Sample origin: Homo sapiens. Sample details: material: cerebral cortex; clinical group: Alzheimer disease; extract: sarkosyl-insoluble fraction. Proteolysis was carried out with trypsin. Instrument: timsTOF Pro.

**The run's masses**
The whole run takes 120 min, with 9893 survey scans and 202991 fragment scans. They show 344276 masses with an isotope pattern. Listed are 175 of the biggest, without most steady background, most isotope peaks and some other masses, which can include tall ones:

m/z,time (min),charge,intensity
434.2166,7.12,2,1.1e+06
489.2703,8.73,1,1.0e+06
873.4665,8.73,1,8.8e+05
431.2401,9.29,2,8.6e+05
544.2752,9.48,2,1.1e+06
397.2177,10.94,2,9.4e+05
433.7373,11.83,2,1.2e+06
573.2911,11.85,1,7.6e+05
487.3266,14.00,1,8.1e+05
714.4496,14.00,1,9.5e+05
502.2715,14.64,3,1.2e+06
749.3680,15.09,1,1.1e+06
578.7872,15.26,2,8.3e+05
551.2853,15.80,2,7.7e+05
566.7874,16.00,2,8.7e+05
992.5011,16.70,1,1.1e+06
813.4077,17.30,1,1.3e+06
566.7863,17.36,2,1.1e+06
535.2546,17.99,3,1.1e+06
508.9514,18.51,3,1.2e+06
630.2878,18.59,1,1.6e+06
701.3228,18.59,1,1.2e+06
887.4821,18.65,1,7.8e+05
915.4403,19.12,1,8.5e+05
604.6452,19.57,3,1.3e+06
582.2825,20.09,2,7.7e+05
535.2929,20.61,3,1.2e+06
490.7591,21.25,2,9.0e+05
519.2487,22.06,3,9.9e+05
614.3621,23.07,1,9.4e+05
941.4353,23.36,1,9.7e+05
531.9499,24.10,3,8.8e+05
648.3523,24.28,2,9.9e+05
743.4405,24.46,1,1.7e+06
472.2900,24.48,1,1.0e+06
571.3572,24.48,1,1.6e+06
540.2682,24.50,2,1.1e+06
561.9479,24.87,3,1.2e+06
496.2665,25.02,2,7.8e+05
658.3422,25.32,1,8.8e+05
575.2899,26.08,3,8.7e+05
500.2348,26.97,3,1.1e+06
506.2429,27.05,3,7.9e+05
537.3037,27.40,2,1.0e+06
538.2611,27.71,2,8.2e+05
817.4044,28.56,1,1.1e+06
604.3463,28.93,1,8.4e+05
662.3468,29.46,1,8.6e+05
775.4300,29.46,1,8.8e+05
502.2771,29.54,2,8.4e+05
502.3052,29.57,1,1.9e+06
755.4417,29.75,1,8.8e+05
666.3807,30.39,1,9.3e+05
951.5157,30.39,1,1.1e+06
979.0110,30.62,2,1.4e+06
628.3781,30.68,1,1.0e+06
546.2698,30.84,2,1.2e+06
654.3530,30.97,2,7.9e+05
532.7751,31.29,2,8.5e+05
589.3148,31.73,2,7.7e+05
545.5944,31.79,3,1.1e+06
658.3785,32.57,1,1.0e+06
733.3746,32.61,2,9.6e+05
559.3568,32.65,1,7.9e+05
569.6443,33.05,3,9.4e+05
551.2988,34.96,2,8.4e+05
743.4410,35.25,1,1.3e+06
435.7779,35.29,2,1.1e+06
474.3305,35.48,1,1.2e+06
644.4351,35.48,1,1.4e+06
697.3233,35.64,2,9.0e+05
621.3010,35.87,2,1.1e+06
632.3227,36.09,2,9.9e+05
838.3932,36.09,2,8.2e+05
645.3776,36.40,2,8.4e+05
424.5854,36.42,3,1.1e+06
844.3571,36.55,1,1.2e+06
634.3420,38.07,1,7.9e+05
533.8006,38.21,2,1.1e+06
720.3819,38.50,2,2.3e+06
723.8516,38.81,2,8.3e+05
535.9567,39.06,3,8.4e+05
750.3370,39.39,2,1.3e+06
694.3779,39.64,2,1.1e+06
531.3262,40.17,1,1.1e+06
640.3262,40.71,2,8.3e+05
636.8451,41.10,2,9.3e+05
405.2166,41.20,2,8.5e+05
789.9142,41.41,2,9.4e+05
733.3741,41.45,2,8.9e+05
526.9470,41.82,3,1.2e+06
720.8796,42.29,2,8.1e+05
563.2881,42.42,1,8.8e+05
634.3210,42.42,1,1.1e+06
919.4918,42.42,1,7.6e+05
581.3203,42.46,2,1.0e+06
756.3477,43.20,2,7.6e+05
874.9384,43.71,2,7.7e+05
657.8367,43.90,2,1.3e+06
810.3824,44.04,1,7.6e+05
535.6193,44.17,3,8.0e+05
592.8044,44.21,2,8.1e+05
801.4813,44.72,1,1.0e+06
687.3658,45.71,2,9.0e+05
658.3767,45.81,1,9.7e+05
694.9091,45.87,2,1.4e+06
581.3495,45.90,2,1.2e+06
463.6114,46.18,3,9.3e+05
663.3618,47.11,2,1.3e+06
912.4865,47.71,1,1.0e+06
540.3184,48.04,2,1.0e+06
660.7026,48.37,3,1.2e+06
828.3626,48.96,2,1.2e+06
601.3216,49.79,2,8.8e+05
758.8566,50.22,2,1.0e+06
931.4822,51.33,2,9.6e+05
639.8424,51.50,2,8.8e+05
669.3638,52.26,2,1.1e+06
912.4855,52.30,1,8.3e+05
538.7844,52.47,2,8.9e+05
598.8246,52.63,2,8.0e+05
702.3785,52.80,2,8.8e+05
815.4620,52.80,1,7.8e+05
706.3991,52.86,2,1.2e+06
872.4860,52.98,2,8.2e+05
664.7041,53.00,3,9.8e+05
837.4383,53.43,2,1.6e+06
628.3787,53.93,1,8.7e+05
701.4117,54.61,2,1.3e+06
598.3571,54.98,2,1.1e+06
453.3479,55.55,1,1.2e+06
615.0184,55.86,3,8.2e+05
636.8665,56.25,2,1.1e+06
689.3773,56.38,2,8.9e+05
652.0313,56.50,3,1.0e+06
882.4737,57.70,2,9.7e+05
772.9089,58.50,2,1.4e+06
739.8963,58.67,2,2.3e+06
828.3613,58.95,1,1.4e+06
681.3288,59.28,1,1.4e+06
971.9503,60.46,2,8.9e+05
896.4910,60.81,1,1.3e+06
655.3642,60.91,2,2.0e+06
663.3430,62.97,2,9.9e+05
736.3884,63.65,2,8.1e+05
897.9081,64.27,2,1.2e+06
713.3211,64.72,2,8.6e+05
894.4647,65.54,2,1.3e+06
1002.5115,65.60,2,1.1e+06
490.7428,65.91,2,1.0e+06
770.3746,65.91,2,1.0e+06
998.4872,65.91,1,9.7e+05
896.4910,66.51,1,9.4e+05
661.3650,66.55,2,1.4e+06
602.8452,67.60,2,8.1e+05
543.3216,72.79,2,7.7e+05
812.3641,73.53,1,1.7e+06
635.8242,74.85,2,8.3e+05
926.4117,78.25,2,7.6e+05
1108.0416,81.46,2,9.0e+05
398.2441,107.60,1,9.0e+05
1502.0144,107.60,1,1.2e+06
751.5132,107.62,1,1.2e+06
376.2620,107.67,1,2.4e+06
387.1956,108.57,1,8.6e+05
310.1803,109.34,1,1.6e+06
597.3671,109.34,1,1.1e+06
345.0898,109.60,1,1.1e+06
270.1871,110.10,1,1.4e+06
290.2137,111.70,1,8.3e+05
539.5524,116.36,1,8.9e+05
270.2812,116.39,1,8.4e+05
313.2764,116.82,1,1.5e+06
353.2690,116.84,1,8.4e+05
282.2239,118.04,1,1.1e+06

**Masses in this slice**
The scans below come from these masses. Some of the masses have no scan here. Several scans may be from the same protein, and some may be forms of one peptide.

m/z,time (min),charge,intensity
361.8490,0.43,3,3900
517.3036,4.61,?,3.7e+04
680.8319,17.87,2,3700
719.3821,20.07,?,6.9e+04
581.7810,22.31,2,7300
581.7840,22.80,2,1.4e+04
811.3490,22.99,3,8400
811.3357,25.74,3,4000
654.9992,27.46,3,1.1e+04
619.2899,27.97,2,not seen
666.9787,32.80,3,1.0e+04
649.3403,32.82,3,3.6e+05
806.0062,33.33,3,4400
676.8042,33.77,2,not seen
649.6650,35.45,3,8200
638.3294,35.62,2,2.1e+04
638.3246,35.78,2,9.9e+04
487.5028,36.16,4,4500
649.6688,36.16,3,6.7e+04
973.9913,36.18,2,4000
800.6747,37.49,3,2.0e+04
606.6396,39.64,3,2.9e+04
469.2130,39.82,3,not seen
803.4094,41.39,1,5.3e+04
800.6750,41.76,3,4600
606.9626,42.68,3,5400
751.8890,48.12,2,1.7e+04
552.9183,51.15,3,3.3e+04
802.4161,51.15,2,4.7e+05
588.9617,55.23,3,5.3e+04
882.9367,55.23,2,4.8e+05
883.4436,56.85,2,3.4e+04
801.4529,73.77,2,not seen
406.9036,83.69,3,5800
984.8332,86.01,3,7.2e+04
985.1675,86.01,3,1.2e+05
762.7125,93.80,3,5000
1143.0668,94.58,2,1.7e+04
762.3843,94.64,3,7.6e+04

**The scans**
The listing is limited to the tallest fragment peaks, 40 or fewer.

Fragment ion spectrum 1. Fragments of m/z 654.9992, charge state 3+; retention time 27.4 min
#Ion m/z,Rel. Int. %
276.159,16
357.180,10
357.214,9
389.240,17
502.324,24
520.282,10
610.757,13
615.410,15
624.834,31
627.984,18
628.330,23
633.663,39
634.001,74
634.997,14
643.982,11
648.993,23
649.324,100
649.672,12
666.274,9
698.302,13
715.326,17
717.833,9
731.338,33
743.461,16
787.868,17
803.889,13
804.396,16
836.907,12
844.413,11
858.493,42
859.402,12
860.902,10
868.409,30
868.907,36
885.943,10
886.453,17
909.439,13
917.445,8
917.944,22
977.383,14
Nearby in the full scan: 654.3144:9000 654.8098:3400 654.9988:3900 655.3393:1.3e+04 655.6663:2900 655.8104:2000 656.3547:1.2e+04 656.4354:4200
Possible sequences:
1. KVENEDM[Oxidation]N[Deamidated]KDQILLEK: 98%
Source protein: Septin-2 (SEPTIN2, Q15019)
Annotated peaks: 276.159 [y2], 389.240 [y3], 502.324 [y4], 615.410 [y5], 743.461 [y6], 858.493 [y7], 624.834 [y10^2+], 803.889 [y13^2+], 868.409 [y14^2+], 917.944 [y15^2+], 357.214 [b3], 715.326 [b6], 977.383 [b8], 610.757 [b10^2+], 731.338 [b12^2+], 787.868 [b13^2+], 844.413 [b14^2+], 859.402 [y14-H2O^2+], 885.943 [y15-CH4SO^2+], 909.439 [y15-NH3^2+], 698.302 [b6-NH3], 666.274 [b11-NH3^2+], 633.663 [parent-CH4SO^3+], 648.993 [parent-H2O^3+], 649.324 [parent-NH3^3+], 357.180 [internal DQI], 634.001 [parent-CH4SO^3+ M+1], 804.396 [y13^2+ M+1], 868.907 [y14^2+ M+1]

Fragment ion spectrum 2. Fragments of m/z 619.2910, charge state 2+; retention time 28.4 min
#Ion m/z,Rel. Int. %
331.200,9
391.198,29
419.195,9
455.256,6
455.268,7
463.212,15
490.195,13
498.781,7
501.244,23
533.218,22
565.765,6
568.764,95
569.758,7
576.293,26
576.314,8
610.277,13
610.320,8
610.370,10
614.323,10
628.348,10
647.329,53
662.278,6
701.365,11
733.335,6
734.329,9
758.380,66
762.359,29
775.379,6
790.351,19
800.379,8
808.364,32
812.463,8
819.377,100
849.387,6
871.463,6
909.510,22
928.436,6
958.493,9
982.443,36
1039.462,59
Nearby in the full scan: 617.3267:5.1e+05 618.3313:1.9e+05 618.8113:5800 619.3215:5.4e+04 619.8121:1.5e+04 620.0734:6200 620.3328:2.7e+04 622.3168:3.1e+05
Possible sequences:
1. TPGYGDAINC[Propionamide]R: 99%
Source protein: Septin-2 (SEPTIN2, Q15019)
Annotated peaks: 463.212 [y3], 576.293 [y4], 647.329 [y5], 762.359 [y6], 819.377 [y7], 982.443 [y8], 1039.462 [y9], 568.764 [y10^2+], 419.195 [b4], 662.278 [b7], 391.198 [a4], 610.277 [parent-H2O^2+], 490.195 [internal PGYGD]

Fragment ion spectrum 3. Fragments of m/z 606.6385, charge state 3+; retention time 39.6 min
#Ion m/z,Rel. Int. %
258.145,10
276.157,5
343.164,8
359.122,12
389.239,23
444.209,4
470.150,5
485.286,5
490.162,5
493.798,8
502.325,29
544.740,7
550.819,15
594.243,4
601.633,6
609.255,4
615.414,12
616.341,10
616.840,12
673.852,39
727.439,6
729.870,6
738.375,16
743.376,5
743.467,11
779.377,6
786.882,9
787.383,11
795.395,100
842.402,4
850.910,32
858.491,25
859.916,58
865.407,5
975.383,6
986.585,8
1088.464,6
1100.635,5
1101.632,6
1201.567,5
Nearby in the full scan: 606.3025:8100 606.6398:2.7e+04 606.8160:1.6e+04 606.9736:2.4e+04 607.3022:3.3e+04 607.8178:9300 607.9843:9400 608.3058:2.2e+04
Compared with scan 1, the neutral mass is about 145.08 Da lighter. Shared peaks include scan 1's y2, y3, y4, y5, y6 and y7.
Possible sequences:
1. VENEDMNKDQILLEK: 99%
Source protein: Septin-2 (SEPTIN2, Q15019)
Annotated peaks: 276.157 [y2], 389.239 [y3], 502.325 [y4], 615.414 [y5], 743.467 [y6], 858.491 [y7], 986.585 [y8], 493.798 [y8^2+], 1100.635 [y9], 550.819 [y9^2+], 616.341 [y10^2+], 673.852 [y11^2+], 738.375 [y12^2+], 795.395 [y13^2+], 859.916 [y14^2+], 343.164 [b3], 258.145 [y2-H2O], 485.286 [y8-NH3^2+], 729.870 [y12-NH3^2+], 786.882 [y13-NH3^2+], 850.910 [y14-H2O^2+], 359.122 [internal NED], 490.162 [internal NEDM], 616.840 [y10^2+ M+1], 787.383 [y13-NH3^2+ M+1], 1101.632 [y9 M+1]

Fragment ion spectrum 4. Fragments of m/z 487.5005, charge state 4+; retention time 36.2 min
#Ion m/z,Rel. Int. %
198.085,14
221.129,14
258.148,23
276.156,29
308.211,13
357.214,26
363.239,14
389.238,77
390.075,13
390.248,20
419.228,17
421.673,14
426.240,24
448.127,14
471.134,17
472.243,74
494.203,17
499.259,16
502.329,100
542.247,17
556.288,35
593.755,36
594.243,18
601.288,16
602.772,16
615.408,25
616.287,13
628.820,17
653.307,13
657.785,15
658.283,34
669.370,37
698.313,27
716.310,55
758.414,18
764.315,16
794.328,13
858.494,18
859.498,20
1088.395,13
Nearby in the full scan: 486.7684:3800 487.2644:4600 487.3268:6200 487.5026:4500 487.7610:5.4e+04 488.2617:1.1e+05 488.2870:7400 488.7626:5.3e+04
Relative to scan 1, this peptide measures about 16.00 Da lighter. The peaks in common include that scan's b3, y2, y3, y4, y5 and y7.
Possible sequences:
1. KVEN[Deamidated]EDMNKDQILLEK: 98%
Source protein: Septin-2 (SEPTIN2, Q15019)
Annotated peaks: 276.156 [y2], 389.238 [y3], 502.329 [y4], 615.408 [y5], 308.211 [y5^2+], 858.494 [y7], 357.214 [b3], 472.243 [b4], 601.288 [b5], 716.310 [b6], 602.772 [b10^2+], 258.148 [y2-H2O], 698.313 [b6-H2O], 593.755 [b10-H2O^2+], 594.243 [b10-NH3^2+], 657.785 [b11-H2O^2+], 658.283 [b11-NH3^2+]

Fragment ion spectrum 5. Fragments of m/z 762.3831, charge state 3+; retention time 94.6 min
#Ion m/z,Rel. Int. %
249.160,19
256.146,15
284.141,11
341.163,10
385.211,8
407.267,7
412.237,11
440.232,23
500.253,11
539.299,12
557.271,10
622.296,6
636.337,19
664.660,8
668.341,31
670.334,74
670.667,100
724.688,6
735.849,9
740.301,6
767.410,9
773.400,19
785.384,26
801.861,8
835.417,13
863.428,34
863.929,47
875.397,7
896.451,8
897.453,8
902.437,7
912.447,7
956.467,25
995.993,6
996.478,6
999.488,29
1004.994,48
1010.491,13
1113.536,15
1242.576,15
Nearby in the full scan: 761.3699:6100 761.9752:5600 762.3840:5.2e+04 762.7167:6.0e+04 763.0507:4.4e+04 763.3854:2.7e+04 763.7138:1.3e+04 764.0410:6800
Possible sequences:
1. LYPWGVVEVENPEHNDFLK: 99%
Source protein: Septin-2 (SEPTIN2, Q15019)
Annotated peaks: 407.267 [y3], 636.337 [y5], 773.400 [y6], 902.437 [y7], 999.488 [y8], 500.253 [y8^2+], 1113.536 [y9], 557.271 [y9^2+], 1242.576 [y10], 735.849 [y12^2+], 785.384 [y13^2+], 863.428 [y15^2+], 956.467 [y16^2+], 1004.994 [y17^2+], 670.334 [y17^3+], 724.688 [y18^3+], 995.993 [y17-H2O^2+], 996.478 [y17-NH3^2+], 249.160 [a2], 256.146 [internal PW-CO], 284.141 [internal PW], 341.163 [internal PWG], 385.211 [internal GVVE], 440.232 [internal PWGV], 539.299 [internal PWGVV], 668.341 [internal PWGVVE], 740.301 [internal PEHNDF], 670.667 [y17^3+ M+1], 863.929 [y15^2+ M+1]

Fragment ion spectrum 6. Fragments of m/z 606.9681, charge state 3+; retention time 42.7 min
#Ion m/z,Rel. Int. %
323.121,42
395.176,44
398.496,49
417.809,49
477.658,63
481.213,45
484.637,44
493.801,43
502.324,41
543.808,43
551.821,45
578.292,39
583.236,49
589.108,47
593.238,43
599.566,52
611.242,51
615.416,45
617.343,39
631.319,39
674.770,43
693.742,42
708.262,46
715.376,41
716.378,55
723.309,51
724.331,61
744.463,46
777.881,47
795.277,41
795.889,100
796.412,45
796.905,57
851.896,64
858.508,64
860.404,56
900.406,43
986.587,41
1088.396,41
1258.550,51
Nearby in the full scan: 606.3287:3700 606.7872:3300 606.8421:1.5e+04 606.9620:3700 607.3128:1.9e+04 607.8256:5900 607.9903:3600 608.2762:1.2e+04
Compared with scan 3, this peptide measures about 0.99 Da heavier. Shared peaks include scan 3's y4, y5, y7, y8 and y8^2+. Moved by the same mass, divided by the ion's charge: scan 3's y13^2+ to 795.889, y14^2+ to 860.404.
Possible sequences:
1. VENEDMN[Deamidated]KDQILLEK: 55%
2. VEN[Deamidated]EDMNKDQILLEK: 25%
The peaks do not settle the modification site.
Source protein: Septin-2 (SEPTIN2, Q15019), if the peptide is right
Annotated peaks for the first candidate: 502.324 [y4], 615.416 [y5], 858.508 [y7], 986.587 [y8], 493.801 [y8^2+], 795.889 [y13^2+], 860.404 [y14^2+], 851.896 [y14-NH3^2+]

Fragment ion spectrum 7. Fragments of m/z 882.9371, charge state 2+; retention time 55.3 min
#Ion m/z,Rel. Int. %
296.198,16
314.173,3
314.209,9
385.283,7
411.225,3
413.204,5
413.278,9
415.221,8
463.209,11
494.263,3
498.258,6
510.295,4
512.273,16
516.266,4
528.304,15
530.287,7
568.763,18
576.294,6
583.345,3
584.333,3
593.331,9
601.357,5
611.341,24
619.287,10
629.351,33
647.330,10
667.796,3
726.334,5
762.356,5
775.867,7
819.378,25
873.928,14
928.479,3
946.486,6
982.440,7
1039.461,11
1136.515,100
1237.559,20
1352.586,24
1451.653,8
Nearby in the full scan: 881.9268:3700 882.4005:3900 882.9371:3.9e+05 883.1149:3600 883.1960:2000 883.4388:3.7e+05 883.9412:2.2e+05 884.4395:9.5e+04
Against scan 2, the neutral mass is about 527.29 Da heavier. The peaks in common include that scan's y3, y4, y5, y6, y7, y8, y9 and y10^2+. Moved by the same mass: scan 2's b4 to 946.486 (b9 here).
Possible sequences:
1. LTVVDTPGYGDAINC[Propionamide]R: 99%
Source protein: Septin-2 (SEPTIN2, Q15019)
Annotated peaks: 463.209 [y3], 576.294 [y4], 647.330 [y5], 762.356 [y6], 819.378 [y7], 982.440 [y8], 1039.461 [y9], 1136.515 [y10], 568.763 [y10^2+], 1237.559 [y11], 619.287 [y11^2+], 1352.586 [y12], 1451.653 [y13], 726.334 [y13^2+], 775.867 [y14^2+], 314.209 [b3], 413.278 [b4], 528.304 [b5], 629.351 [b6], 946.486 [b9], 667.796 [y12-H2O^2+], 296.198 [b3-H2O], 510.295 [b5-H2O], 611.341 [b6-H2O], 928.479 [b9-H2O], 385.283 [a4], 601.357 [a6], 873.928 [parent-H2O^2+], 314.173 [internal VVD], 413.204 [internal VDTP], 415.221 [internal TVVD]

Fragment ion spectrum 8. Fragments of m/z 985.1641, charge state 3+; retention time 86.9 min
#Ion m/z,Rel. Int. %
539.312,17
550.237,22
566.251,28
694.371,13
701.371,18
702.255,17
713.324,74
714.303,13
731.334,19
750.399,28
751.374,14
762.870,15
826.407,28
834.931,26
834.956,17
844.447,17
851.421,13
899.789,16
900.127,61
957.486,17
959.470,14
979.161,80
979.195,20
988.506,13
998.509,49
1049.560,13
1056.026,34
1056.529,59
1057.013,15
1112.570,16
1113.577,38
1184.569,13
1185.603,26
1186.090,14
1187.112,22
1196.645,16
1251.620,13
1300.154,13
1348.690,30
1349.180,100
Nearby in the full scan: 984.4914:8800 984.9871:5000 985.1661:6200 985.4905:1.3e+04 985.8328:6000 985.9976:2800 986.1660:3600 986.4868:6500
Possible sequences:
1. Q[Deamidated]QPTQFINPETPGYVGFANLPNQVHR: 25%
2. QQ[Deamidated]PTQFINPETPGYVGFANLPNQVHR: 25%
3. QQPTQFIN[Deamidated]PETPGYVGFANLPNQVHR: 20%
4. QQPTQ[Deamidated]FINPETPGYVGFANLPNQVHR: 10%
The peaks do not settle the modification site.
Source protein: Septin-2 (SEPTIN2, Q15019)
Annotated peaks for the first candidate: 539.312 [y4], 750.399 [y6], 834.931 [y15^2+], 998.509 [y18^2+], 1185.603 [y21^2+], 1300.154 [y23^2+], 1348.690 [y24^2+], 731.334 [b6], 1184.569 [b10], 566.251 [b5-H2O], 713.324 [b6-H2O], 714.303 [b6-NH3], 826.407 [b7-H2O], 979.161 [parent-H2O^3+]

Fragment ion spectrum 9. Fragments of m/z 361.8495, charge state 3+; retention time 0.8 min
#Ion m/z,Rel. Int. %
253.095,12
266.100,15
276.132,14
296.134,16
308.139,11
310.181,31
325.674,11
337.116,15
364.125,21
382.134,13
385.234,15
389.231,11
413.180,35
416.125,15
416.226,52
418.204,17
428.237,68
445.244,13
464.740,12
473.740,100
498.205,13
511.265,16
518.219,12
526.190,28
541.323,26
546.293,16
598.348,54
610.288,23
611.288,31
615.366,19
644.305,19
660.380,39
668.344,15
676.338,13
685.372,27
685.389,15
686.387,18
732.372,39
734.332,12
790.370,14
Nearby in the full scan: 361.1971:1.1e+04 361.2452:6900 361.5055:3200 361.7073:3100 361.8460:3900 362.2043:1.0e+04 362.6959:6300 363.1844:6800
Possible sequences:
1. HDESGLNRR: 99%
Source protein: Septin-2 (SEPTIN2, Q15019)
Annotated peaks: 615.366 [y5], 416.226 [y7^2+], 473.740 [y8^2+], 253.095 [b2], 382.134 [b3], 526.190 [b5], 428.237 [y3-NH3], 541.323 [y4-NH3], 598.348 [y5-NH3], 685.372 [y6-NH3], 464.740 [y8-H2O^2+], 364.125 [b3-H2O]

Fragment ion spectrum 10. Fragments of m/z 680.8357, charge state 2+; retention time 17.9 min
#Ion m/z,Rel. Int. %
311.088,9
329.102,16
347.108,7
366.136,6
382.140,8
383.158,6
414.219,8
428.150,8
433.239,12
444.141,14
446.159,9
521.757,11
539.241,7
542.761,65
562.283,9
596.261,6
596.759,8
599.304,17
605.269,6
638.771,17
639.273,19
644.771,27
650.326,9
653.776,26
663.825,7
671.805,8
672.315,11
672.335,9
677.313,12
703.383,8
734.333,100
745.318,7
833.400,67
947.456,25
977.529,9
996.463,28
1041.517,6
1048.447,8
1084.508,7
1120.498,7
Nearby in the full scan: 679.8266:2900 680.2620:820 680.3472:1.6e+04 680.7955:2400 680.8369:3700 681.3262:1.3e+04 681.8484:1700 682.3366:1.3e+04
Possible sequences:
1. YLHDESGLNR[Deamidated]R: 80%
2. YLHDESGLN[Deamidated]RR: 10%
3. YLHDESGLNRR[Deamidated]: 5%
The peaks do not settle the modification site.
Source protein: Septin-2 (SEPTIN2, Q15019)
Annotated peaks for the first candidate: 703.383 [y6], 947.456 [y8], 1084.508 [y9], 542.761 [y9^2+], 599.304 [y10^2+], 414.219 [b3], 745.318 [b6], 672.315 [parent-NH3^2+], 382.140 [internal HDE]

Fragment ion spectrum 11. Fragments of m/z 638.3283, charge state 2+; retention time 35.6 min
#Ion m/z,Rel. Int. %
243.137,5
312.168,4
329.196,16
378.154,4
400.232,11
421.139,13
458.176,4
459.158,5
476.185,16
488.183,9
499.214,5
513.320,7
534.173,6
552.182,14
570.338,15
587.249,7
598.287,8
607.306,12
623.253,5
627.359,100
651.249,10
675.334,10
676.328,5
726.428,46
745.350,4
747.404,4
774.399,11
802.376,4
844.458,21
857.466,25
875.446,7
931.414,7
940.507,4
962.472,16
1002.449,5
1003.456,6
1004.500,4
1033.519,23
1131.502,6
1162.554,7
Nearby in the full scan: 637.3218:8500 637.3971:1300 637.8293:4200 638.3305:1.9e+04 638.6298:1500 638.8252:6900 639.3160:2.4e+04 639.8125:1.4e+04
Possible sequences:
1. IEASTVEIEER: 99%
Source protein: Septin-2 (SEPTIN2, Q15019)
Annotated peaks: 675.334 [y5], 774.399 [y6], 875.446 [y7], 962.472 [y8], 1033.519 [y9], 1162.554 [y10], 243.137 [b2]

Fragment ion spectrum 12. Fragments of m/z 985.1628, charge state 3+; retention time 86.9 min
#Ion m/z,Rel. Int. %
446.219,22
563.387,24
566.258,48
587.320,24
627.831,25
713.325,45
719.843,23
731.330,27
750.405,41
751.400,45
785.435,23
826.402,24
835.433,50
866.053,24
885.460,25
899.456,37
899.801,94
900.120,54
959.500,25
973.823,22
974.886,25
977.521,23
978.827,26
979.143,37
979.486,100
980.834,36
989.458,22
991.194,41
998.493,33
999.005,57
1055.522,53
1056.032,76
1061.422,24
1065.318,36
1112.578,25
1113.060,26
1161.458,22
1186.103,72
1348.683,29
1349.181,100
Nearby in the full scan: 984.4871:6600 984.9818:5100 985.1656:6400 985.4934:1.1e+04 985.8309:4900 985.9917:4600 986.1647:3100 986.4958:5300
Possible sequences:
1. QQPTQFINPETPGYVGFAN[Deamidated]LPNQVHR: 40%
2. QQPTQFINPETPGYVGFANLPN[Deamidated]QVHR: 10%
The peaks do not settle the modification site.
Source protein: Septin-2 (SEPTIN2, Q15019), if the peptide is right
Annotated peaks for the first candidate: 750.405 [y6], 835.433 [y15^2+], 999.005 [y18^2+], 1056.032 [y19^2+], 1112.578 [y20^2+], 1186.103 [y21^2+], 1349.181 [y24^2+], 566.258 [b5-NH3], 713.325 [b6-NH3], 979.486 [parent-NH3^3+], 587.320 [internal PTQFI]

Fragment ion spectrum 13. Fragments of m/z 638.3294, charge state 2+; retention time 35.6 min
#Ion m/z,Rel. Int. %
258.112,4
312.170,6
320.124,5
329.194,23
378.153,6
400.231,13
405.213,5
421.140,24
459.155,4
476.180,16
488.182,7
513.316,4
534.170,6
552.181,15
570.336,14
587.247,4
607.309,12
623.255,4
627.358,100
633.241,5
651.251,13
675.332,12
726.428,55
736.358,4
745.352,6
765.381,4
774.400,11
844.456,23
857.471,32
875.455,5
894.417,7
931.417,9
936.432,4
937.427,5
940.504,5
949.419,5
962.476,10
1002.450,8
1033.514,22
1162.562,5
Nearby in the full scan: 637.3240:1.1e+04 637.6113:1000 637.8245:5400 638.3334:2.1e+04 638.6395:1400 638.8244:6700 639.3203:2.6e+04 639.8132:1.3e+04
The same precursor as scan 11 and at about the same time. The peaks in common include scan 11's y5, y6, y7, y8, y9 and y10.
Possible sequences:
1. IEASTVEIEER: 90%
Source protein: Septin-2 (SEPTIN2, Q15019)
Annotated peaks: 675.332 [y5], 774.400 [y6], 875.455 [y7], 962.476 [y8], 1033.514 [y9], 1162.562 [y10]

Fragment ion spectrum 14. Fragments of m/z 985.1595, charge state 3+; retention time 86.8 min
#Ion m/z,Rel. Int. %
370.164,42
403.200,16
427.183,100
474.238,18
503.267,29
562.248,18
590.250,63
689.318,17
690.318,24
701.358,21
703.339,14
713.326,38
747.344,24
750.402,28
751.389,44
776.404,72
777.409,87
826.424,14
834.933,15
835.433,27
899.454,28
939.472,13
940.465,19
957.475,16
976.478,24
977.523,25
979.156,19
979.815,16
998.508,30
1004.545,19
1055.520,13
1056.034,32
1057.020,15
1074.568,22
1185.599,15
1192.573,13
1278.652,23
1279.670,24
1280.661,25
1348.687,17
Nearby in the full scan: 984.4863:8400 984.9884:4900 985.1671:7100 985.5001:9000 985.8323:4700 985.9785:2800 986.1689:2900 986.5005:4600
Possible sequences:
1. QQPTQFINPETPGYVGFANLPNQVHR isolated at M+1: 90%
Source protein: Septin-2 (SEPTIN2, Q15019)
Annotated peaks: 750.402 [y6], 977.523 [y8], 834.933 [y15^2+], 998.508 [y18^2+], 1055.520 [y19^2+], 1185.599 [y21^2+], 1348.687 [y24^2+], 899.454 [y24^3+], 957.475 [b8], 713.326 [b6-NH3], 826.424 [b7-NH3], 939.472 [b8-H2O], 940.465 [b8-NH3], 979.156 [parent-NH3^3+], 701.358 [internal PTQFIN], 835.433 [y15^2+ M+1]

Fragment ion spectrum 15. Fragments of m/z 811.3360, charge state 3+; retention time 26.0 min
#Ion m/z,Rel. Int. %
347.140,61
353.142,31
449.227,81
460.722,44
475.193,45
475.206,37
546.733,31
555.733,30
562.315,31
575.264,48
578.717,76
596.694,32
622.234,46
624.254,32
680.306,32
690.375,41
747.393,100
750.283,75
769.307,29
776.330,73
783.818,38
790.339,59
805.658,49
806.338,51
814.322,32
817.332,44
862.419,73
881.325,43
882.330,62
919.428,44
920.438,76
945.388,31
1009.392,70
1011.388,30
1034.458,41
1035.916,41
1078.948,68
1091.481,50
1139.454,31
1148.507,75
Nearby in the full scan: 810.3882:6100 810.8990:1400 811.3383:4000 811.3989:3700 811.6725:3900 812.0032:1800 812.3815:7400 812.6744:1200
Possible sequences:
1. M[Dioxidation]QAQMQMQM[Oxidation]QGGDGDGGALGHHV: 35%
2. MQAQM[Dioxidation]QMQM[Oxidation]QGGDGDGGALGHHV: 30%
3. M[Oxidation]QAQM[Dioxidation]QMQMQGGDGDGGALGHHV: 15%
The peaks do not settle the modification site.
Source protein: Septin-2 (SEPTIN2, Q15019)
Annotated peaks for the first candidate: 449.227 [y4], 562.315 [y5], 690.375 [y7], 747.393 [y8], 862.419 [y9], 919.428 [y10], 1034.458 [y11], 1091.481 [y12], 1148.507 [y13], 776.330 [y16^2+], 622.234 [b5], 750.283 [b6], 881.325 [b7], 1009.392 [b8], 805.658 [parent-NH3^3+]

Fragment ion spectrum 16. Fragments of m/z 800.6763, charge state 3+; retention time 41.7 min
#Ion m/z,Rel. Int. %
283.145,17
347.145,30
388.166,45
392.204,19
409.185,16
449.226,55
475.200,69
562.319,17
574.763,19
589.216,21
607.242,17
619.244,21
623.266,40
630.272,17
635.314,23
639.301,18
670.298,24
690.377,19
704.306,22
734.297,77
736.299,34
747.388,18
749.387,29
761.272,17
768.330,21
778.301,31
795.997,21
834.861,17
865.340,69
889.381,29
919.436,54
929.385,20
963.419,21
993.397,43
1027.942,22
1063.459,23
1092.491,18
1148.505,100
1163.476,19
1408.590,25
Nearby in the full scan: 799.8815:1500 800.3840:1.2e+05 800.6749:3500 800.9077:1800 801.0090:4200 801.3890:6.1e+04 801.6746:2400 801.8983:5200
Possible sequences:
1. M[Oxidation]QAQMQMQMQGGDGDGGALGHHV: 99%
Source protein: Septin-2 (SEPTIN2, Q15019)
Annotated peaks: 392.204 [y3], 449.226 [y4], 562.319 [y5], 690.377 [y7], 747.388 [y8], 919.436 [y10], 1148.505 [y13], 574.763 [y13^2+], 704.306 [y15^2+], 768.330 [y16^2+], 963.419 [y19^2+], 347.145 [b3], 475.200 [b4], 734.297 [b6], 865.340 [b7], 993.397 [b8], 630.272 [y14-NH3^2+], 889.381 [y18-NH3^2+], 589.216 [b5-NH3], 670.298 [b6-CH4SO], 388.166 [internal QMQ]

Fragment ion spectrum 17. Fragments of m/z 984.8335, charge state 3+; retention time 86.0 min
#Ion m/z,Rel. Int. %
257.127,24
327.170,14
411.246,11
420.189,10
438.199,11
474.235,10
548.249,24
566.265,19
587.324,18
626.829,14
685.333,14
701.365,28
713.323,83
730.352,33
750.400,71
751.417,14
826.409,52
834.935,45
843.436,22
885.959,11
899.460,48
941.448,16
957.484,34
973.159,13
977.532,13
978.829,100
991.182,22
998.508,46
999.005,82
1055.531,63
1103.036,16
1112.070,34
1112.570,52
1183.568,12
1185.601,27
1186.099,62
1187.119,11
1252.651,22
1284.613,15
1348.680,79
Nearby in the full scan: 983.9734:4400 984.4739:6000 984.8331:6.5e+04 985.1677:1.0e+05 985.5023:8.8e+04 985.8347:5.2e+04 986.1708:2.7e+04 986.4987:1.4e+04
Possible sequences:
1. QQPTQFINPETPGYVGFANLPNQVHR: 90%
Source protein: Septin-2 (SEPTIN2, Q15019)
Annotated peaks: 411.246 [y3], 750.400 [y6], 977.532 [y8], 1252.651 [y11], 626.829 [y11^2+], 834.935 [y15^2+], 998.508 [y18^2+], 1055.531 [y19^2+], 1112.070 [y20^2+], 1185.601 [y21^2+], 1348.680 [y24^2+], 899.460 [y24^3+], 257.127 [b2], 730.352 [b6], 843.436 [b7], 957.484 [b8], 1183.568 [b10], 1284.613 [b11], 438.199 [b4-NH3], 566.265 [b5-NH3], 713.323 [b6-NH3], 826.409 [b7-NH3], 978.829 [parent-H2O^3+], 474.235 [internal PTQF], 701.365 [internal PTQFIN], 999.005 [y18^2+ M+1], 1112.570 [y20^2+ M+1], 1186.099 [y21^2+ M+1]

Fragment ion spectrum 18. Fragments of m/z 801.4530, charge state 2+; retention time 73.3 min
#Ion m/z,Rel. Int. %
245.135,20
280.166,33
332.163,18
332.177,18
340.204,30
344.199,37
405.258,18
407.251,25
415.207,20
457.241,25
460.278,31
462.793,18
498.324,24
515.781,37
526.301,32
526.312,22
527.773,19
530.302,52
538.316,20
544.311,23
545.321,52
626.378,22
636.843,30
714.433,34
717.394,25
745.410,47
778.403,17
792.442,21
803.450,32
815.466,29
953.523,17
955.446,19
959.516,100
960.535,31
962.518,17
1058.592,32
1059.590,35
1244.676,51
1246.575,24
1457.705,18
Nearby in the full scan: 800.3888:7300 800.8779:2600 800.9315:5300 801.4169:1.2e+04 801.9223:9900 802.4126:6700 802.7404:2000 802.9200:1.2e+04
Possible sequences:
1. IPFSVVGSNQLIEAK: 90%
Source protein: Septin-2 (SEPTIN2, Q15019)
Annotated peaks: 460.278 [y4], 815.466 [y7], 959.516 [y9], 1058.592 [y10], 1244.676 [y12], 544.311 [b5], 340.204 [b3-H2O], 526.301 [b5-H2O], 792.442 [parent-H2O^2+], 332.163 [internal PFS], 1059.590 [y10 M+1]

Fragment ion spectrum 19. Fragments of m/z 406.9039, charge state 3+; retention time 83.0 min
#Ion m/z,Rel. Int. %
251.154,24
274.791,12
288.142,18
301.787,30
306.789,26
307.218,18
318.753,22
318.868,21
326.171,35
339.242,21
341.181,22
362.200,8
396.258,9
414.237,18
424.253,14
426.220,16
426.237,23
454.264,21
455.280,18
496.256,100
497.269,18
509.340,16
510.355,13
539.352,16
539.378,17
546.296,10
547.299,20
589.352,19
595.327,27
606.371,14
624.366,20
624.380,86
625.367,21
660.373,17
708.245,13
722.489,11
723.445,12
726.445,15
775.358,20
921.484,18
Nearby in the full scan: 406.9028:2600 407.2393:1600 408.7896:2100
Possible sequences:
1. GLKPLDVAFMK: 65%
Source protein: Septin-2 (SEPTIN2, Q15019), if the peptide is right
Annotated peaks: 496.256 [y4], 595.327 [y5], 396.258 [b4], 509.340 [b5], 624.366 [b6], 723.445 [b7], 606.371 [b6-H2O], 326.171 [internal PLD], 454.264 [internal KPLD]

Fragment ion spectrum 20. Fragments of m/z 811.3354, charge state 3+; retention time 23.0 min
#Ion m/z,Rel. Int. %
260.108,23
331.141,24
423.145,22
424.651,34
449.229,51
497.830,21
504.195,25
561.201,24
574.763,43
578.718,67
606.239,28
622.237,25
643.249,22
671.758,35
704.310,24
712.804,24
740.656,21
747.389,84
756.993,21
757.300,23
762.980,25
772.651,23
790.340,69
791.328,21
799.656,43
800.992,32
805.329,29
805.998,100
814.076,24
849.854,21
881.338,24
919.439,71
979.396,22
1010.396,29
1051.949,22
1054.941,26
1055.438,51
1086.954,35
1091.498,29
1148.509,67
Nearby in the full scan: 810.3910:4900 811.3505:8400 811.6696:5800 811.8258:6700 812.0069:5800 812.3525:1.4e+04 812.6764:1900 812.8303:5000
Possible sequences:
1. MQAQM[Dioxidation]QMQM[Oxidation]QGGDGDGGALGHHV: 20%
2. MQAQM[Dioxidation]QM[Oxidation]QMQGGDGDGGALGHHV: 20%
The peaks do not settle the modification site.
Source protein: Septin-2 (SEPTIN2, Q15019), if the peptide is right
Annotated peaks for the first candidate: 449.229 [y4], 747.389 [y8], 919.439 [y10], 1091.498 [y12], 1148.509 [y13], 574.763 [y13^2+], 1086.954 [y21^2+], 260.108 [b2], 331.141 [b3], 622.237 [b5], 881.338 [b7], 805.329 [parent-H2O^3+]

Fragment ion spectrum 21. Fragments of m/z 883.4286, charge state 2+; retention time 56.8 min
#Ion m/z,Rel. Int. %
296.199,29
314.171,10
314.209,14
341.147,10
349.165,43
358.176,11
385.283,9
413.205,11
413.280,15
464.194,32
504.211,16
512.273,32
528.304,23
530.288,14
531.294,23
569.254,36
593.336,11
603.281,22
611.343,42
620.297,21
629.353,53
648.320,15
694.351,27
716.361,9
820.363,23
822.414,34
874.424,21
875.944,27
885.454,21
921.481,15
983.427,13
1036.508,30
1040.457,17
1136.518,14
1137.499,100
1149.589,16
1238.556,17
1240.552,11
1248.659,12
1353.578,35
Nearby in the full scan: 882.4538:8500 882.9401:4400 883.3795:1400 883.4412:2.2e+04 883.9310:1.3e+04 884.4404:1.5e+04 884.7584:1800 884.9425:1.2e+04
Compared with scan 7, this peptide measures about 0.98 Da heavier. Recurring here: that scan's b3, b4, b5 and b6. Shifted by that mass: that scan's y3 to 464.194, y5 to 648.320, y7 to 820.363, y8 to 983.427, y9 to 1040.457.
Possible sequences:
1. LTVVDTPGYGDAIN[Deamidated]C[Propionamide]R: 99%
Source protein: Septin-2 (SEPTIN2, Q15019)
Annotated peaks: 349.165 [y2], 464.194 [y3], 648.320 [y5], 820.363 [y7], 983.427 [y8], 1040.457 [y9], 1137.499 [y10], 569.254 [y10^2+], 1238.556 [y11], 1353.578 [y12], 314.209 [b3], 413.280 [b4], 528.304 [b5], 629.353 [b6], 296.199 [b3-H2O], 611.343 [b6-H2O], 385.283 [a4], 874.424 [parent-H2O^2+], 314.171 [internal VVD], 413.205 [internal VDTP]

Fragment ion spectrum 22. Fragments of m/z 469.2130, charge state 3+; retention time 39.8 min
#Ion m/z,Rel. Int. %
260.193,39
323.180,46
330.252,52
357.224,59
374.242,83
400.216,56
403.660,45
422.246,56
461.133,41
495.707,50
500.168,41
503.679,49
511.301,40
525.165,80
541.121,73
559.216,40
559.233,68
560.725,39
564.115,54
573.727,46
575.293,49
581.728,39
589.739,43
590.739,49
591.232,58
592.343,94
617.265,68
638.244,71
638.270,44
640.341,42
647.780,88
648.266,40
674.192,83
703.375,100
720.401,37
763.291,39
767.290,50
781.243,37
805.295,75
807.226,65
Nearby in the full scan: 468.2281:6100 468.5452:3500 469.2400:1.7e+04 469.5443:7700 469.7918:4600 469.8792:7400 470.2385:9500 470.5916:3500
Possible sequences:
1. ILDEIEEHNIK + an iron(III) ion in place of three protons (+52.911 Da) (site open): 40%
Source protein: Septin-2 (SEPTIN2, Q15019), if the peptide is right
Annotated peaks: 260.193 [y2], 374.242 [y3], 511.301 [y4], 640.341 [y5], 573.727 [b9^2+]

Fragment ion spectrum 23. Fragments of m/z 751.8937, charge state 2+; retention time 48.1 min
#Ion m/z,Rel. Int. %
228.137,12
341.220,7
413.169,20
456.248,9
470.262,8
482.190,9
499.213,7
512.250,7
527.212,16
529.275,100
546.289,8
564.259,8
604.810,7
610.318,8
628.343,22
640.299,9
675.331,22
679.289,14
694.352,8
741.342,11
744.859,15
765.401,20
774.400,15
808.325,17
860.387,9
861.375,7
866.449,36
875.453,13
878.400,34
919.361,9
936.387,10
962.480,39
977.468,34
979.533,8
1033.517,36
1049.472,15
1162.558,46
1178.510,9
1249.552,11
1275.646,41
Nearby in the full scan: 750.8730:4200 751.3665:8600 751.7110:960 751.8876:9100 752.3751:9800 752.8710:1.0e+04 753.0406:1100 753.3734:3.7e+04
Compared with scan 13, the neutral mass is about 227.13 Da heavier. The peaks in common include that scan's y5, y6, y7, y8, y9 and y10.
Possible sequences:
1. VQIEASTVEIEER: 99%
Source protein: Septin-2 (SEPTIN2, Q15019)
Annotated peaks: 546.289 [y4], 675.331 [y5], 774.400 [y6], 875.453 [y7], 962.480 [y8], 1033.517 [y9], 1162.558 [y10], 1275.646 [y11], 228.137 [b2], 341.220 [b3], 470.262 [b4], 610.318 [b6-H2O]

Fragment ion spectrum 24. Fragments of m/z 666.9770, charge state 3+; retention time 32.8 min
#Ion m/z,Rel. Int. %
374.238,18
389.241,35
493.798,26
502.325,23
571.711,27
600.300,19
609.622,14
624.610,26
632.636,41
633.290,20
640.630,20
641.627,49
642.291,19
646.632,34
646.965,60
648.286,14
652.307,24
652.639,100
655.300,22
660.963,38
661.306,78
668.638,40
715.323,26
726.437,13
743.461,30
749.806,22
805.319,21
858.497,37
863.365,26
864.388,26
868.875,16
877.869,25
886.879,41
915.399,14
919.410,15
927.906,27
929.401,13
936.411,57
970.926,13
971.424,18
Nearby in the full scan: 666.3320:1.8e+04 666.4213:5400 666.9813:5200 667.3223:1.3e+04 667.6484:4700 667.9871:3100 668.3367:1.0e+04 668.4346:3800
Possible sequences: no peptide assigned

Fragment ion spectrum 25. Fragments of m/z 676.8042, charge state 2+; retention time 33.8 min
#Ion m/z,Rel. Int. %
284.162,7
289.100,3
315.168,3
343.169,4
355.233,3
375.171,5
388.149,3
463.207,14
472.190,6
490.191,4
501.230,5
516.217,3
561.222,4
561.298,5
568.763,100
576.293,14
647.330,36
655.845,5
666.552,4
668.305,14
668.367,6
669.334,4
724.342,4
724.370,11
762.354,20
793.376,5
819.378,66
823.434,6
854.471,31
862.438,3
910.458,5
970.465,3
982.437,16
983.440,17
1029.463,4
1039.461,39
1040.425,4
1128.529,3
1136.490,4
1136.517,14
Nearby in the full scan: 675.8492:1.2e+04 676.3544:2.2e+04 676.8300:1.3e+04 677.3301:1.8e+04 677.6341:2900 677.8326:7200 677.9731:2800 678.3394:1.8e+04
Against scan 2, the neutral mass is about 115.03 Da heavier. Shared peaks include that scan's y3, y4, y5, y6, y7, y8, y9 and y10^2+.
Possible sequences:
1. DTPGYGDAINC[Propionamide]R: 99%
Source protein: Septin-2 (SEPTIN2, Q15019)
Annotated peaks: 463.207 [y3], 576.293 [y4], 647.330 [y5], 762.354 [y6], 819.378 [y7], 982.437 [y8], 1039.461 [y9], 1136.517 [y10], 568.763 [y10^2+], 490.191 [internal PGYGD], 983.440 [y8 M+1]

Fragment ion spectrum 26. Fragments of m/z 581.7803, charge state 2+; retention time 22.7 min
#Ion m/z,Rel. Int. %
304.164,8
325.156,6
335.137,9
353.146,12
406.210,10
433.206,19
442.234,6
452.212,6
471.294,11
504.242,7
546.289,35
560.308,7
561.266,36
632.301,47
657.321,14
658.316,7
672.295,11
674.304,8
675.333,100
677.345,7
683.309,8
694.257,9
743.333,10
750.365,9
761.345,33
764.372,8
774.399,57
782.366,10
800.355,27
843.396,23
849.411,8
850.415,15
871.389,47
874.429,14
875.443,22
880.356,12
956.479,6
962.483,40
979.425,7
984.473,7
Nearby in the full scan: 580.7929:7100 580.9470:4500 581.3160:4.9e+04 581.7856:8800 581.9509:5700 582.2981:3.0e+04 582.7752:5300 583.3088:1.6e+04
Relative to scan 11, this peptide measures about 113.10 Da lighter. Shared peaks include scan 11's y5, y6, y7 and y8.
Possible sequences:
1. EASTVEIEER: 99%
Source protein: Septin-2 (SEPTIN2, Q15019)
Annotated peaks: 304.164 [y2], 433.206 [y3], 546.289 [y4], 675.333 [y5], 774.399 [y6], 875.443 [y7], 962.483 [y8], 657.321 [y5-H2O]

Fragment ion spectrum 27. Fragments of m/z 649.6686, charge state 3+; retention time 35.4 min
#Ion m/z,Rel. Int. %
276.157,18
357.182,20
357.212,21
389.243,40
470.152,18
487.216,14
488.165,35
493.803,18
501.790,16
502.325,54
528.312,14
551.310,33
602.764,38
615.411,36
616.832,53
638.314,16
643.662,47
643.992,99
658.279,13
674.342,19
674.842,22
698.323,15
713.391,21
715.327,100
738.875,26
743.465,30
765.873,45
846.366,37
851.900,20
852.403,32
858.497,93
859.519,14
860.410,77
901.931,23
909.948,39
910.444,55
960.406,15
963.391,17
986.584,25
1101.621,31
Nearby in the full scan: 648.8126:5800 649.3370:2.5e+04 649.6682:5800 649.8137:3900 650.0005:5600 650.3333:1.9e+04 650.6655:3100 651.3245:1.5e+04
Same neutral mass as scan 4, at another charge. A modification may sit on another residue here, which would move the fragments between the two sites. Shared peaks include that scan's b3, b10^2+, y2, y3, y4, y5 and y7.
Possible sequences:
1. KVENEDMN[Deamidated]KDQILLEK: 99%
Source protein: Septin-2 (SEPTIN2, Q15019)
Annotated peaks: 276.157 [y2], 389.243 [y3], 502.325 [y4], 615.411 [y5], 743.465 [y6], 858.497 [y7], 986.584 [y8], 493.803 [y8^2+], 1101.621 [y9], 551.310 [y9^2+], 616.832 [y10^2+], 674.342 [y11^2+], 738.875 [y12^2+], 860.410 [y14^2+], 909.948 [y15^2+], 357.212 [b3], 715.327 [b6], 846.366 [b7], 602.764 [b10^2+], 851.900 [y14-NH3^2+], 658.279 [b11-NH3^2+], 643.662 [parent-H2O^3+], 643.992 [parent-NH3^3+], 487.216 [internal N[Deamidated]KDQ], 488.165 [internal ENED], 674.842 [y11^2+ M+1], 852.403 [y14-NH3^2+ M+1], 910.444 [y15^2+ M+1]

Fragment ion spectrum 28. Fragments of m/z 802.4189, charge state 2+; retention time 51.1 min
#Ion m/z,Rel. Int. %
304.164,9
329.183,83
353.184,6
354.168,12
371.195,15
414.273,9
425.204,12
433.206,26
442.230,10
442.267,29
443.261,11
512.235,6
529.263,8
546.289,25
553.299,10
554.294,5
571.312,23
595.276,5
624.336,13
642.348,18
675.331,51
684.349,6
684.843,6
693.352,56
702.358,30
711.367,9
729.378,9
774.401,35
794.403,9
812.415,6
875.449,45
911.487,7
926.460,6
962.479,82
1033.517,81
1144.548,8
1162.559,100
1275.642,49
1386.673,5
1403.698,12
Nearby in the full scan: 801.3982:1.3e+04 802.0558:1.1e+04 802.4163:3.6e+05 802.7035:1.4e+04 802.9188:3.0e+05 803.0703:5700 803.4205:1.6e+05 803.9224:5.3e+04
Against scan 23, the neutral mass is about 101.05 Da heavier. The peaks in common include scan 23's y4, y5, y6, y7, y8, y9, y10 and y11. Shifted by that mass: scan 23's b2 to 329.183 (b3 here), b3 to 442.267 (b4 here), b4 to 571.312 (b5 here).
Possible sequences:
1. TVQIEASTVEIEER: 99%
Source protein: Septin-2 (SEPTIN2, Q15019)
Annotated peaks: 304.164 [y2], 433.206 [y3], 546.289 [y4], 675.331 [y5], 774.401 [y6], 875.449 [y7], 962.479 [y8], 1033.517 [y9], 1162.559 [y10], 1275.642 [y11], 1403.698 [y12], 702.358 [y12^2+], 329.183 [b3], 442.267 [b4], 571.312 [b5], 642.348 [b6], 729.378 [b7], 529.263 [y4-NH3], 1144.548 [y10-H2O], 1386.673 [y12-NH3], 693.352 [y12-H2O^2+], 553.299 [b5-H2O], 624.336 [b6-H2O], 711.367 [b7-H2O], 812.415 [b8-H2O], 911.487 [b9-H2O], 414.273 [a4], 353.184 [internal QIE-H2O], 371.195 [internal QIE], 442.230 [internal QIEA]

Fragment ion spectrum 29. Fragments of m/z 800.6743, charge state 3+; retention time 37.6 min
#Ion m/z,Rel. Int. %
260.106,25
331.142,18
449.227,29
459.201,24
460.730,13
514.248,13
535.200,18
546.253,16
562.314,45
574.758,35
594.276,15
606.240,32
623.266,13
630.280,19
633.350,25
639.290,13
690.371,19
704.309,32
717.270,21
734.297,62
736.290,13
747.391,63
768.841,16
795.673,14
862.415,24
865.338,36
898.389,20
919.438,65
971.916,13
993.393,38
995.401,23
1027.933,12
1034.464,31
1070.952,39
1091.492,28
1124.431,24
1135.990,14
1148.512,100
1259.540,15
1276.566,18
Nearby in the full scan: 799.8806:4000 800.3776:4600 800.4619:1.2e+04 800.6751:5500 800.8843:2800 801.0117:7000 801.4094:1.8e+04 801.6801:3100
The same precursor as scan 16, but 4 min earlier. A modification may sit on another residue here, which would move the fragments between the two sites. Shared peaks include scan 16's y4, y5, y7, y8, y10, y13, y13^2+ and y15^2+.
Possible sequences:
1. MQAQM[Oxidation]QMQMQGGDGDGGALGHHV: 98%
Source protein: Septin-2 (SEPTIN2, Q15019)
Annotated peaks: 449.227 [y4], 562.314 [y5], 633.350 [y6], 690.371 [y7], 747.391 [y8], 862.415 [y9], 919.438 [y10], 1034.464 [y11], 1091.492 [y12], 546.253 [y12^2+], 1148.512 [y13], 574.758 [y13^2+], 1276.566 [y14], 704.309 [y15^2+], 1070.952 [y21^2+], 260.106 [b2], 331.142 [b3], 459.201 [b4], 606.240 [b5], 734.297 [b6], 865.338 [b7], 993.393 [b8], 1124.431 [b9], 1259.540 [y14-NH3], 630.280 [y14-NH3^2+], 717.270 [b6-NH3], 535.200 [internal QM[Oxidation]QM]

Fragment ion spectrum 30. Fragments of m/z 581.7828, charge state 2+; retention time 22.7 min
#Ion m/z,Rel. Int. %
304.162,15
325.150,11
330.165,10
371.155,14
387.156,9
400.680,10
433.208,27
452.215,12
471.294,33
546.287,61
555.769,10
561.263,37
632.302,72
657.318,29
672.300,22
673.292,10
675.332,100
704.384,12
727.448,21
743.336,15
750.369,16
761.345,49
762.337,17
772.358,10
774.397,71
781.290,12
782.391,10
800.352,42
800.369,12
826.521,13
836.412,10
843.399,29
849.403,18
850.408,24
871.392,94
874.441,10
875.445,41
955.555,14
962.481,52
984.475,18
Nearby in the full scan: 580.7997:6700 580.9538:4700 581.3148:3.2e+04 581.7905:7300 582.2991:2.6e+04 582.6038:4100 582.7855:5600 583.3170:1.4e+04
The same precursor as scan 26 and at about the same time. Shared peaks include that scan's y2, y3, y4, y5, y6, y7 and y8.
Possible sequences:
1. EASTVEIEER: 99%
Source protein: Septin-2 (SEPTIN2, Q15019)
Annotated peaks: 304.162 [y2], 433.208 [y3], 546.287 [y4], 675.332 [y5], 774.397 [y6], 875.445 [y7], 962.481 [y8], 657.318 [y5-H2O], 371.155 [b4-H2O], 330.165 [internal TVE]

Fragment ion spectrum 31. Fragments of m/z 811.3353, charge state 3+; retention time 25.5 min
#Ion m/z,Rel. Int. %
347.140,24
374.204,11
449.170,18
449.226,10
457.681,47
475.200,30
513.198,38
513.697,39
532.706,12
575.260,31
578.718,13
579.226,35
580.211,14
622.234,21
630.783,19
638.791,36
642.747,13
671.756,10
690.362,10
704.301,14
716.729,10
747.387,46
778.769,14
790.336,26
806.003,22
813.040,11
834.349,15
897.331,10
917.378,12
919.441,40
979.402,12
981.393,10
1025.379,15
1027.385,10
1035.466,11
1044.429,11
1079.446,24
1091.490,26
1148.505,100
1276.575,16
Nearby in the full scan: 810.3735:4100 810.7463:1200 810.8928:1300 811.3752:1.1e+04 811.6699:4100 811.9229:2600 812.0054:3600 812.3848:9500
Relative to scan 16, the neutral mass is about 31.98 Da heavier. Shared peaks include that scan's b3, b4, y4, y7, y8, y10, y13 and y15^2+. Shifted by that mass, divided by the ion's charge: scan 16's b7 to 897.331, b8 to 1025.379, y19^2+ to 979.402.
Possible sequences:
1. M[Oxidation]QAQMQM[Dioxidation]QMQGGDGDGGALGHHV: 55%
2. M[Oxidation]QAQM[Dioxidation]QMQMQGGDGDGGALGHHV: 35%
The peaks do not settle the modification site.
Source protein: Septin-2 (SEPTIN2, Q15019)
Annotated peaks for the first candidate: 449.226 [y4], 690.362 [y7], 747.387 [y8], 374.204 [y8^2+], 919.441 [y10], 1091.490 [y12], 1148.505 [y13], 1276.575 [y14], 638.791 [y14^2+], 704.301 [y15^2+], 979.402 [y19^2+], 347.140 [b3], 475.200 [b4], 897.331 [b7], 1025.379 [b8]

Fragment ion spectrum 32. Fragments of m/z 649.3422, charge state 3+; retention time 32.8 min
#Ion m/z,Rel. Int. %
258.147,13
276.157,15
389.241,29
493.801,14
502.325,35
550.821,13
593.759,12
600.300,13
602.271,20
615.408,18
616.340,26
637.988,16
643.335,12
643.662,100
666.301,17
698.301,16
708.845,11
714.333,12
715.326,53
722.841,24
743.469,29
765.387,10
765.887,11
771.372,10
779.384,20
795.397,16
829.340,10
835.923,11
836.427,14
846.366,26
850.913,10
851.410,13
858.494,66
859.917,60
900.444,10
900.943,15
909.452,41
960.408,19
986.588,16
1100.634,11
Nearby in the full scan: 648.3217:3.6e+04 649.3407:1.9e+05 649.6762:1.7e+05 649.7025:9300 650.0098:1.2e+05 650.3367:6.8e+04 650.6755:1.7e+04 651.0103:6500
Relative to scan 4, the neutral mass is about 0.97 Da lighter. Recurring here: scan 4's y2, y3, y4, y5 and y7. Shifted by that mass: scan 4's b6 to 715.326.
Possible sequences:
1. KVENEDMNKDQILLEK: 99%
Source protein: Septin-2 (SEPTIN2, Q15019)
Annotated peaks: 276.157 [y2], 389.241 [y3], 502.325 [y4], 615.408 [y5], 743.469 [y6], 858.494 [y7], 986.588 [y8], 493.801 [y8^2+], 1100.634 [y9], 550.821 [y9^2+], 616.340 [y10^2+], 795.397 [y13^2+], 859.917 [y14^2+], 909.452 [y15^2+], 600.300 [b5], 715.326 [b6], 846.366 [b7], 960.408 [b8], 602.271 [b10^2+], 666.301 [b11^2+], 722.841 [b12^2+], 779.384 [b13^2+], 835.923 [b14^2+], 900.444 [b15^2+], 258.147 [y2-H2O], 850.913 [y14-H2O^2+], 851.410 [y14-NH3^2+], 900.943 [y15-NH3^2+], 698.301 [b6-NH3], 829.340 [b7-NH3], 593.759 [b10-NH3^2+], 714.333 [b12-NH3^2+], 643.335 [parent-H2O^3+], 643.662 [parent-NH3^3+], 836.427 [b14^2+ M+1]

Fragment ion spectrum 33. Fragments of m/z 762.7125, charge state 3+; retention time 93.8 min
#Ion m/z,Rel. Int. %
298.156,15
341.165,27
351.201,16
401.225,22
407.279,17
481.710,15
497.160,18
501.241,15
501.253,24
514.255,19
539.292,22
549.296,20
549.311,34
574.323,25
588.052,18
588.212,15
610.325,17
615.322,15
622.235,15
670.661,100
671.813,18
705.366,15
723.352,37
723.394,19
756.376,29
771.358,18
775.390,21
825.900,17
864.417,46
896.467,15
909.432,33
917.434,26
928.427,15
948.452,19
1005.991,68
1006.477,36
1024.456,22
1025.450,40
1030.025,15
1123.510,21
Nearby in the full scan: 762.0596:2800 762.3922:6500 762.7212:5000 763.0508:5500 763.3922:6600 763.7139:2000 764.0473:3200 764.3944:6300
Possible sequences:
1. LYPWGVVEVENPEHN[Deamidated]DFLK: 10%
2. EDPVSKGKADAGPSGQGDSVSIGK: 10%
3. LYPWGVVEVEN[Deamidated]PEHNDFLK: 5%
Source protein: Septin-2 (SEPTIN2, Q15019), if the peptide is right
Annotated peaks for the first candidate: 671.813 [y11^2+], 670.661 [y17^3+], 756.376 [y6-H2O], 948.452 [y16-NH3^2+]

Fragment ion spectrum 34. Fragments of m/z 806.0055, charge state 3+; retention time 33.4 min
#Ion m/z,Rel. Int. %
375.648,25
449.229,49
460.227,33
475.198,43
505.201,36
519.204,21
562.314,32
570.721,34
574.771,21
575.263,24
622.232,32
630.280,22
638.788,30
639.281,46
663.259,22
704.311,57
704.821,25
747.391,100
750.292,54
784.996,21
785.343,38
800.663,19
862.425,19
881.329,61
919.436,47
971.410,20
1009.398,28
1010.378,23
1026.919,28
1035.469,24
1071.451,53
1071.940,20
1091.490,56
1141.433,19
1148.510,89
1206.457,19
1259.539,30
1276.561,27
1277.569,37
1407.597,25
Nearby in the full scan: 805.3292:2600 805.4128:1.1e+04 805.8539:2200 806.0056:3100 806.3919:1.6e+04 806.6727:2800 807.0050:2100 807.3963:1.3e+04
Against scan 16, this peptide measures about 15.99 Da heavier. Recurring here: scan 16's b4, y4, y5, y8, y10, y13 and y15^2+. Shifted by that mass, divided by the ion's charge: scan 16's b6 to 750.292, b7 to 881.329, b8 to 1009.398, y19^2+ to 971.410.
Possible sequences:
1. M[Oxidation]QAQM[Oxidation]QMQMQGGDGDGGALGHHV: 98%
Source protein: Septin-2 (SEPTIN2, Q15019)
Annotated peaks: 449.229 [y4], 562.314 [y5], 747.391 [y8], 862.425 [y9], 919.436 [y10], 460.227 [y10^2+], 1091.490 [y12], 1148.510 [y13], 1276.561 [y14], 638.788 [y14^2+], 1407.597 [y15], 704.311 [y15^2+], 971.410 [y19^2+], 475.198 [b4], 622.232 [b5], 750.292 [b6], 881.329 [b7], 1009.398 [b8], 1259.539 [y14-NH3], 630.280 [y14-NH3^2+], 1026.919 [y20-NH3^2+], 1141.433 [b22-NH3^2+], 519.204 [internal QMQM], 1277.569 [y14 M+1]

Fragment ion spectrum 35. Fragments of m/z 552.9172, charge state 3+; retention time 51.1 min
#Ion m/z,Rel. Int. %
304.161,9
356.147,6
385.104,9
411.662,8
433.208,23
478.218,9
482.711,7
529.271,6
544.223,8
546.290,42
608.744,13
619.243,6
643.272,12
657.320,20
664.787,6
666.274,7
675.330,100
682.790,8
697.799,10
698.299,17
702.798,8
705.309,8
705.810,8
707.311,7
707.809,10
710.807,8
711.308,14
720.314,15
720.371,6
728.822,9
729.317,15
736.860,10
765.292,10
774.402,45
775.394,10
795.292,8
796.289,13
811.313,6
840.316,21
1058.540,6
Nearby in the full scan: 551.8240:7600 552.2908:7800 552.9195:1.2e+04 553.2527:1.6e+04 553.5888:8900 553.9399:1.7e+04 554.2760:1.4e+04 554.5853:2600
Compared with scan 28, the neutral mass is about 52.91 Da heavier. Shared peaks include scan 28's y2, y3, y4, y5 and y6. Shifted by that mass, divided by the ion's charge: that scan's y12^2+ to 728.822.
Possible sequences:
1. TVQIEASTVEIEER + an iron(III) ion in place of three protons (+52.911 Da) (site open): 90%
Source protein: Septin-2 (SEPTIN2, Q15019)
Annotated peaks: 304.161 [y2], 433.208 [y3], 546.290 [y4], 675.330 [y5], 774.402 [y6], 664.787 [y11^2+], 728.822 [y12^2+], 529.271 [y4-NH3], 657.320 [y5-H2O], 729.317 [y12^2+ M+1]

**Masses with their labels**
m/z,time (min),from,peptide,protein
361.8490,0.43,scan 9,HDESGLNRR,SEPTIN2
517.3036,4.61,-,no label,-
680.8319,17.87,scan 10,YLHDESGLNR[Deamidated]R (site uncertain),SEPTIN2
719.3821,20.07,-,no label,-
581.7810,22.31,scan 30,EASTVEIEER,SEPTIN2
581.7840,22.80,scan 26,EASTVEIEER,SEPTIN2
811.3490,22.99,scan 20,MQAQM[Dioxidation]QMQM[Oxidation]QGGDGDGGALGHHV (only a guess),"SEPTIN2, if the peptide is right"
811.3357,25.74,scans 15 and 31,M[Oxidation]QAQMQM[Dioxidation]QMQGGDGDGGALGHHV (site uncertain),SEPTIN2
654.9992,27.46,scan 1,KVENEDM[Oxidation]N[Deamidated]KDQILLEK,SEPTIN2
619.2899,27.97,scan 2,TPGYGDAINC[Propionamide]R,SEPTIN2
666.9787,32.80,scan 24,no label,-
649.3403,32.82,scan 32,KVENEDMNKDQILLEK,SEPTIN2
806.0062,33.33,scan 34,M[Oxidation]QAQM[Oxidation]QMQMQGGDGDGGALGHHV,SEPTIN2
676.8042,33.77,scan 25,DTPGYGDAINC[Propionamide]R,SEPTIN2
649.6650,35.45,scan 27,KVENEDMN[Deamidated]KDQILLEK,SEPTIN2
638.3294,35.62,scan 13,IEASTVEIEER,SEPTIN2
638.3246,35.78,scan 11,IEASTVEIEER,SEPTIN2
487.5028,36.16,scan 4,KVEN[Deamidated]EDMNKDQILLEK,SEPTIN2
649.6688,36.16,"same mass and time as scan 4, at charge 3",KVEN[Deamidated]EDMNKDQILLEK,SEPTIN2
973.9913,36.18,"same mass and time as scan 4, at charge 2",KVEN[Deamidated]EDMNKDQILLEK,SEPTIN2
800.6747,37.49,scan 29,MQAQM[Oxidation]QMQMQGGDGDGGALGHHV,SEPTIN2
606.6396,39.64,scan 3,VENEDMNKDQILLEK,SEPTIN2
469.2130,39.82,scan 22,"ILDEIEEHNIK and an iron(III) ion in place of three protons (+52.911 Da), position not fixed by the fragments (only a guess)","SEPTIN2, if the peptide is right"
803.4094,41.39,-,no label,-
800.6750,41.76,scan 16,M[Oxidation]QAQMQMQMQGGDGDGGALGHHV,SEPTIN2
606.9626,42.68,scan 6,VENEDMN[Deamidated]KDQILLEK (uncertain),"SEPTIN2, if the peptide is right"
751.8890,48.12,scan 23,VQIEASTVEIEER,SEPTIN2
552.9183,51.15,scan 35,TVQIEASTVEIEER + an iron(III) ion in place of three protons (+52.911 Da) (site open),SEPTIN2
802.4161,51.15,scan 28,TVQIEASTVEIEER,SEPTIN2
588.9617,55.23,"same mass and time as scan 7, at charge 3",LTVVDTPGYGDAINC[Propionamide]R,SEPTIN2
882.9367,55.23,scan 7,LTVVDTPGYGDAINC[Propionamide]R,SEPTIN2
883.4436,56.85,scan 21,LTVVDTPGYGDAIN[Deamidated]C[Propionamide]R,SEPTIN2
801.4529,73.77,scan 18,IPFSVVGSNQLIEAK,SEPTIN2
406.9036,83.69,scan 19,GLKPLDVAFMK (uncertain),"SEPTIN2, if the peptide is right"
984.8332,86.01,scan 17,QQPTQFINPETPGYVGFANLPNQVHR,SEPTIN2
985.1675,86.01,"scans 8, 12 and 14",QQPTQFINPETPGYVGFANLPNQVHR isolated at M+1,SEPTIN2
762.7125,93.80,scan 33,LYPWGVVEVENPEHN[Deamidated]DFLK (only a guess),"SEPTIN2, if the peptide is right"
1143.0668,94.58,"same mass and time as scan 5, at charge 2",LYPWGVVEVENPEHNDFLK,SEPTIN2
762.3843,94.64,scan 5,LYPWGVVEVENPEHNDFLK,SEPTIN2

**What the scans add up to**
- Scans 1, 2, 3, 4, 5, 7, 8, 9, 10, 11, 13, 14, 15, 16, 17, 18, 21, 23, 25, 26, 27, 28, 29, 30, 31, 32, 34 and 35: 15 peptides of Septin-2 (SEPTIN2, Q15019). These scans cover residues 4-29, 78-91, 97-112, 129-139, 235-249, 257-275, 310-325 and 339-361 of its 361 residues. Scans 6, 12, 19, 20, 22 and 33 may belong here too.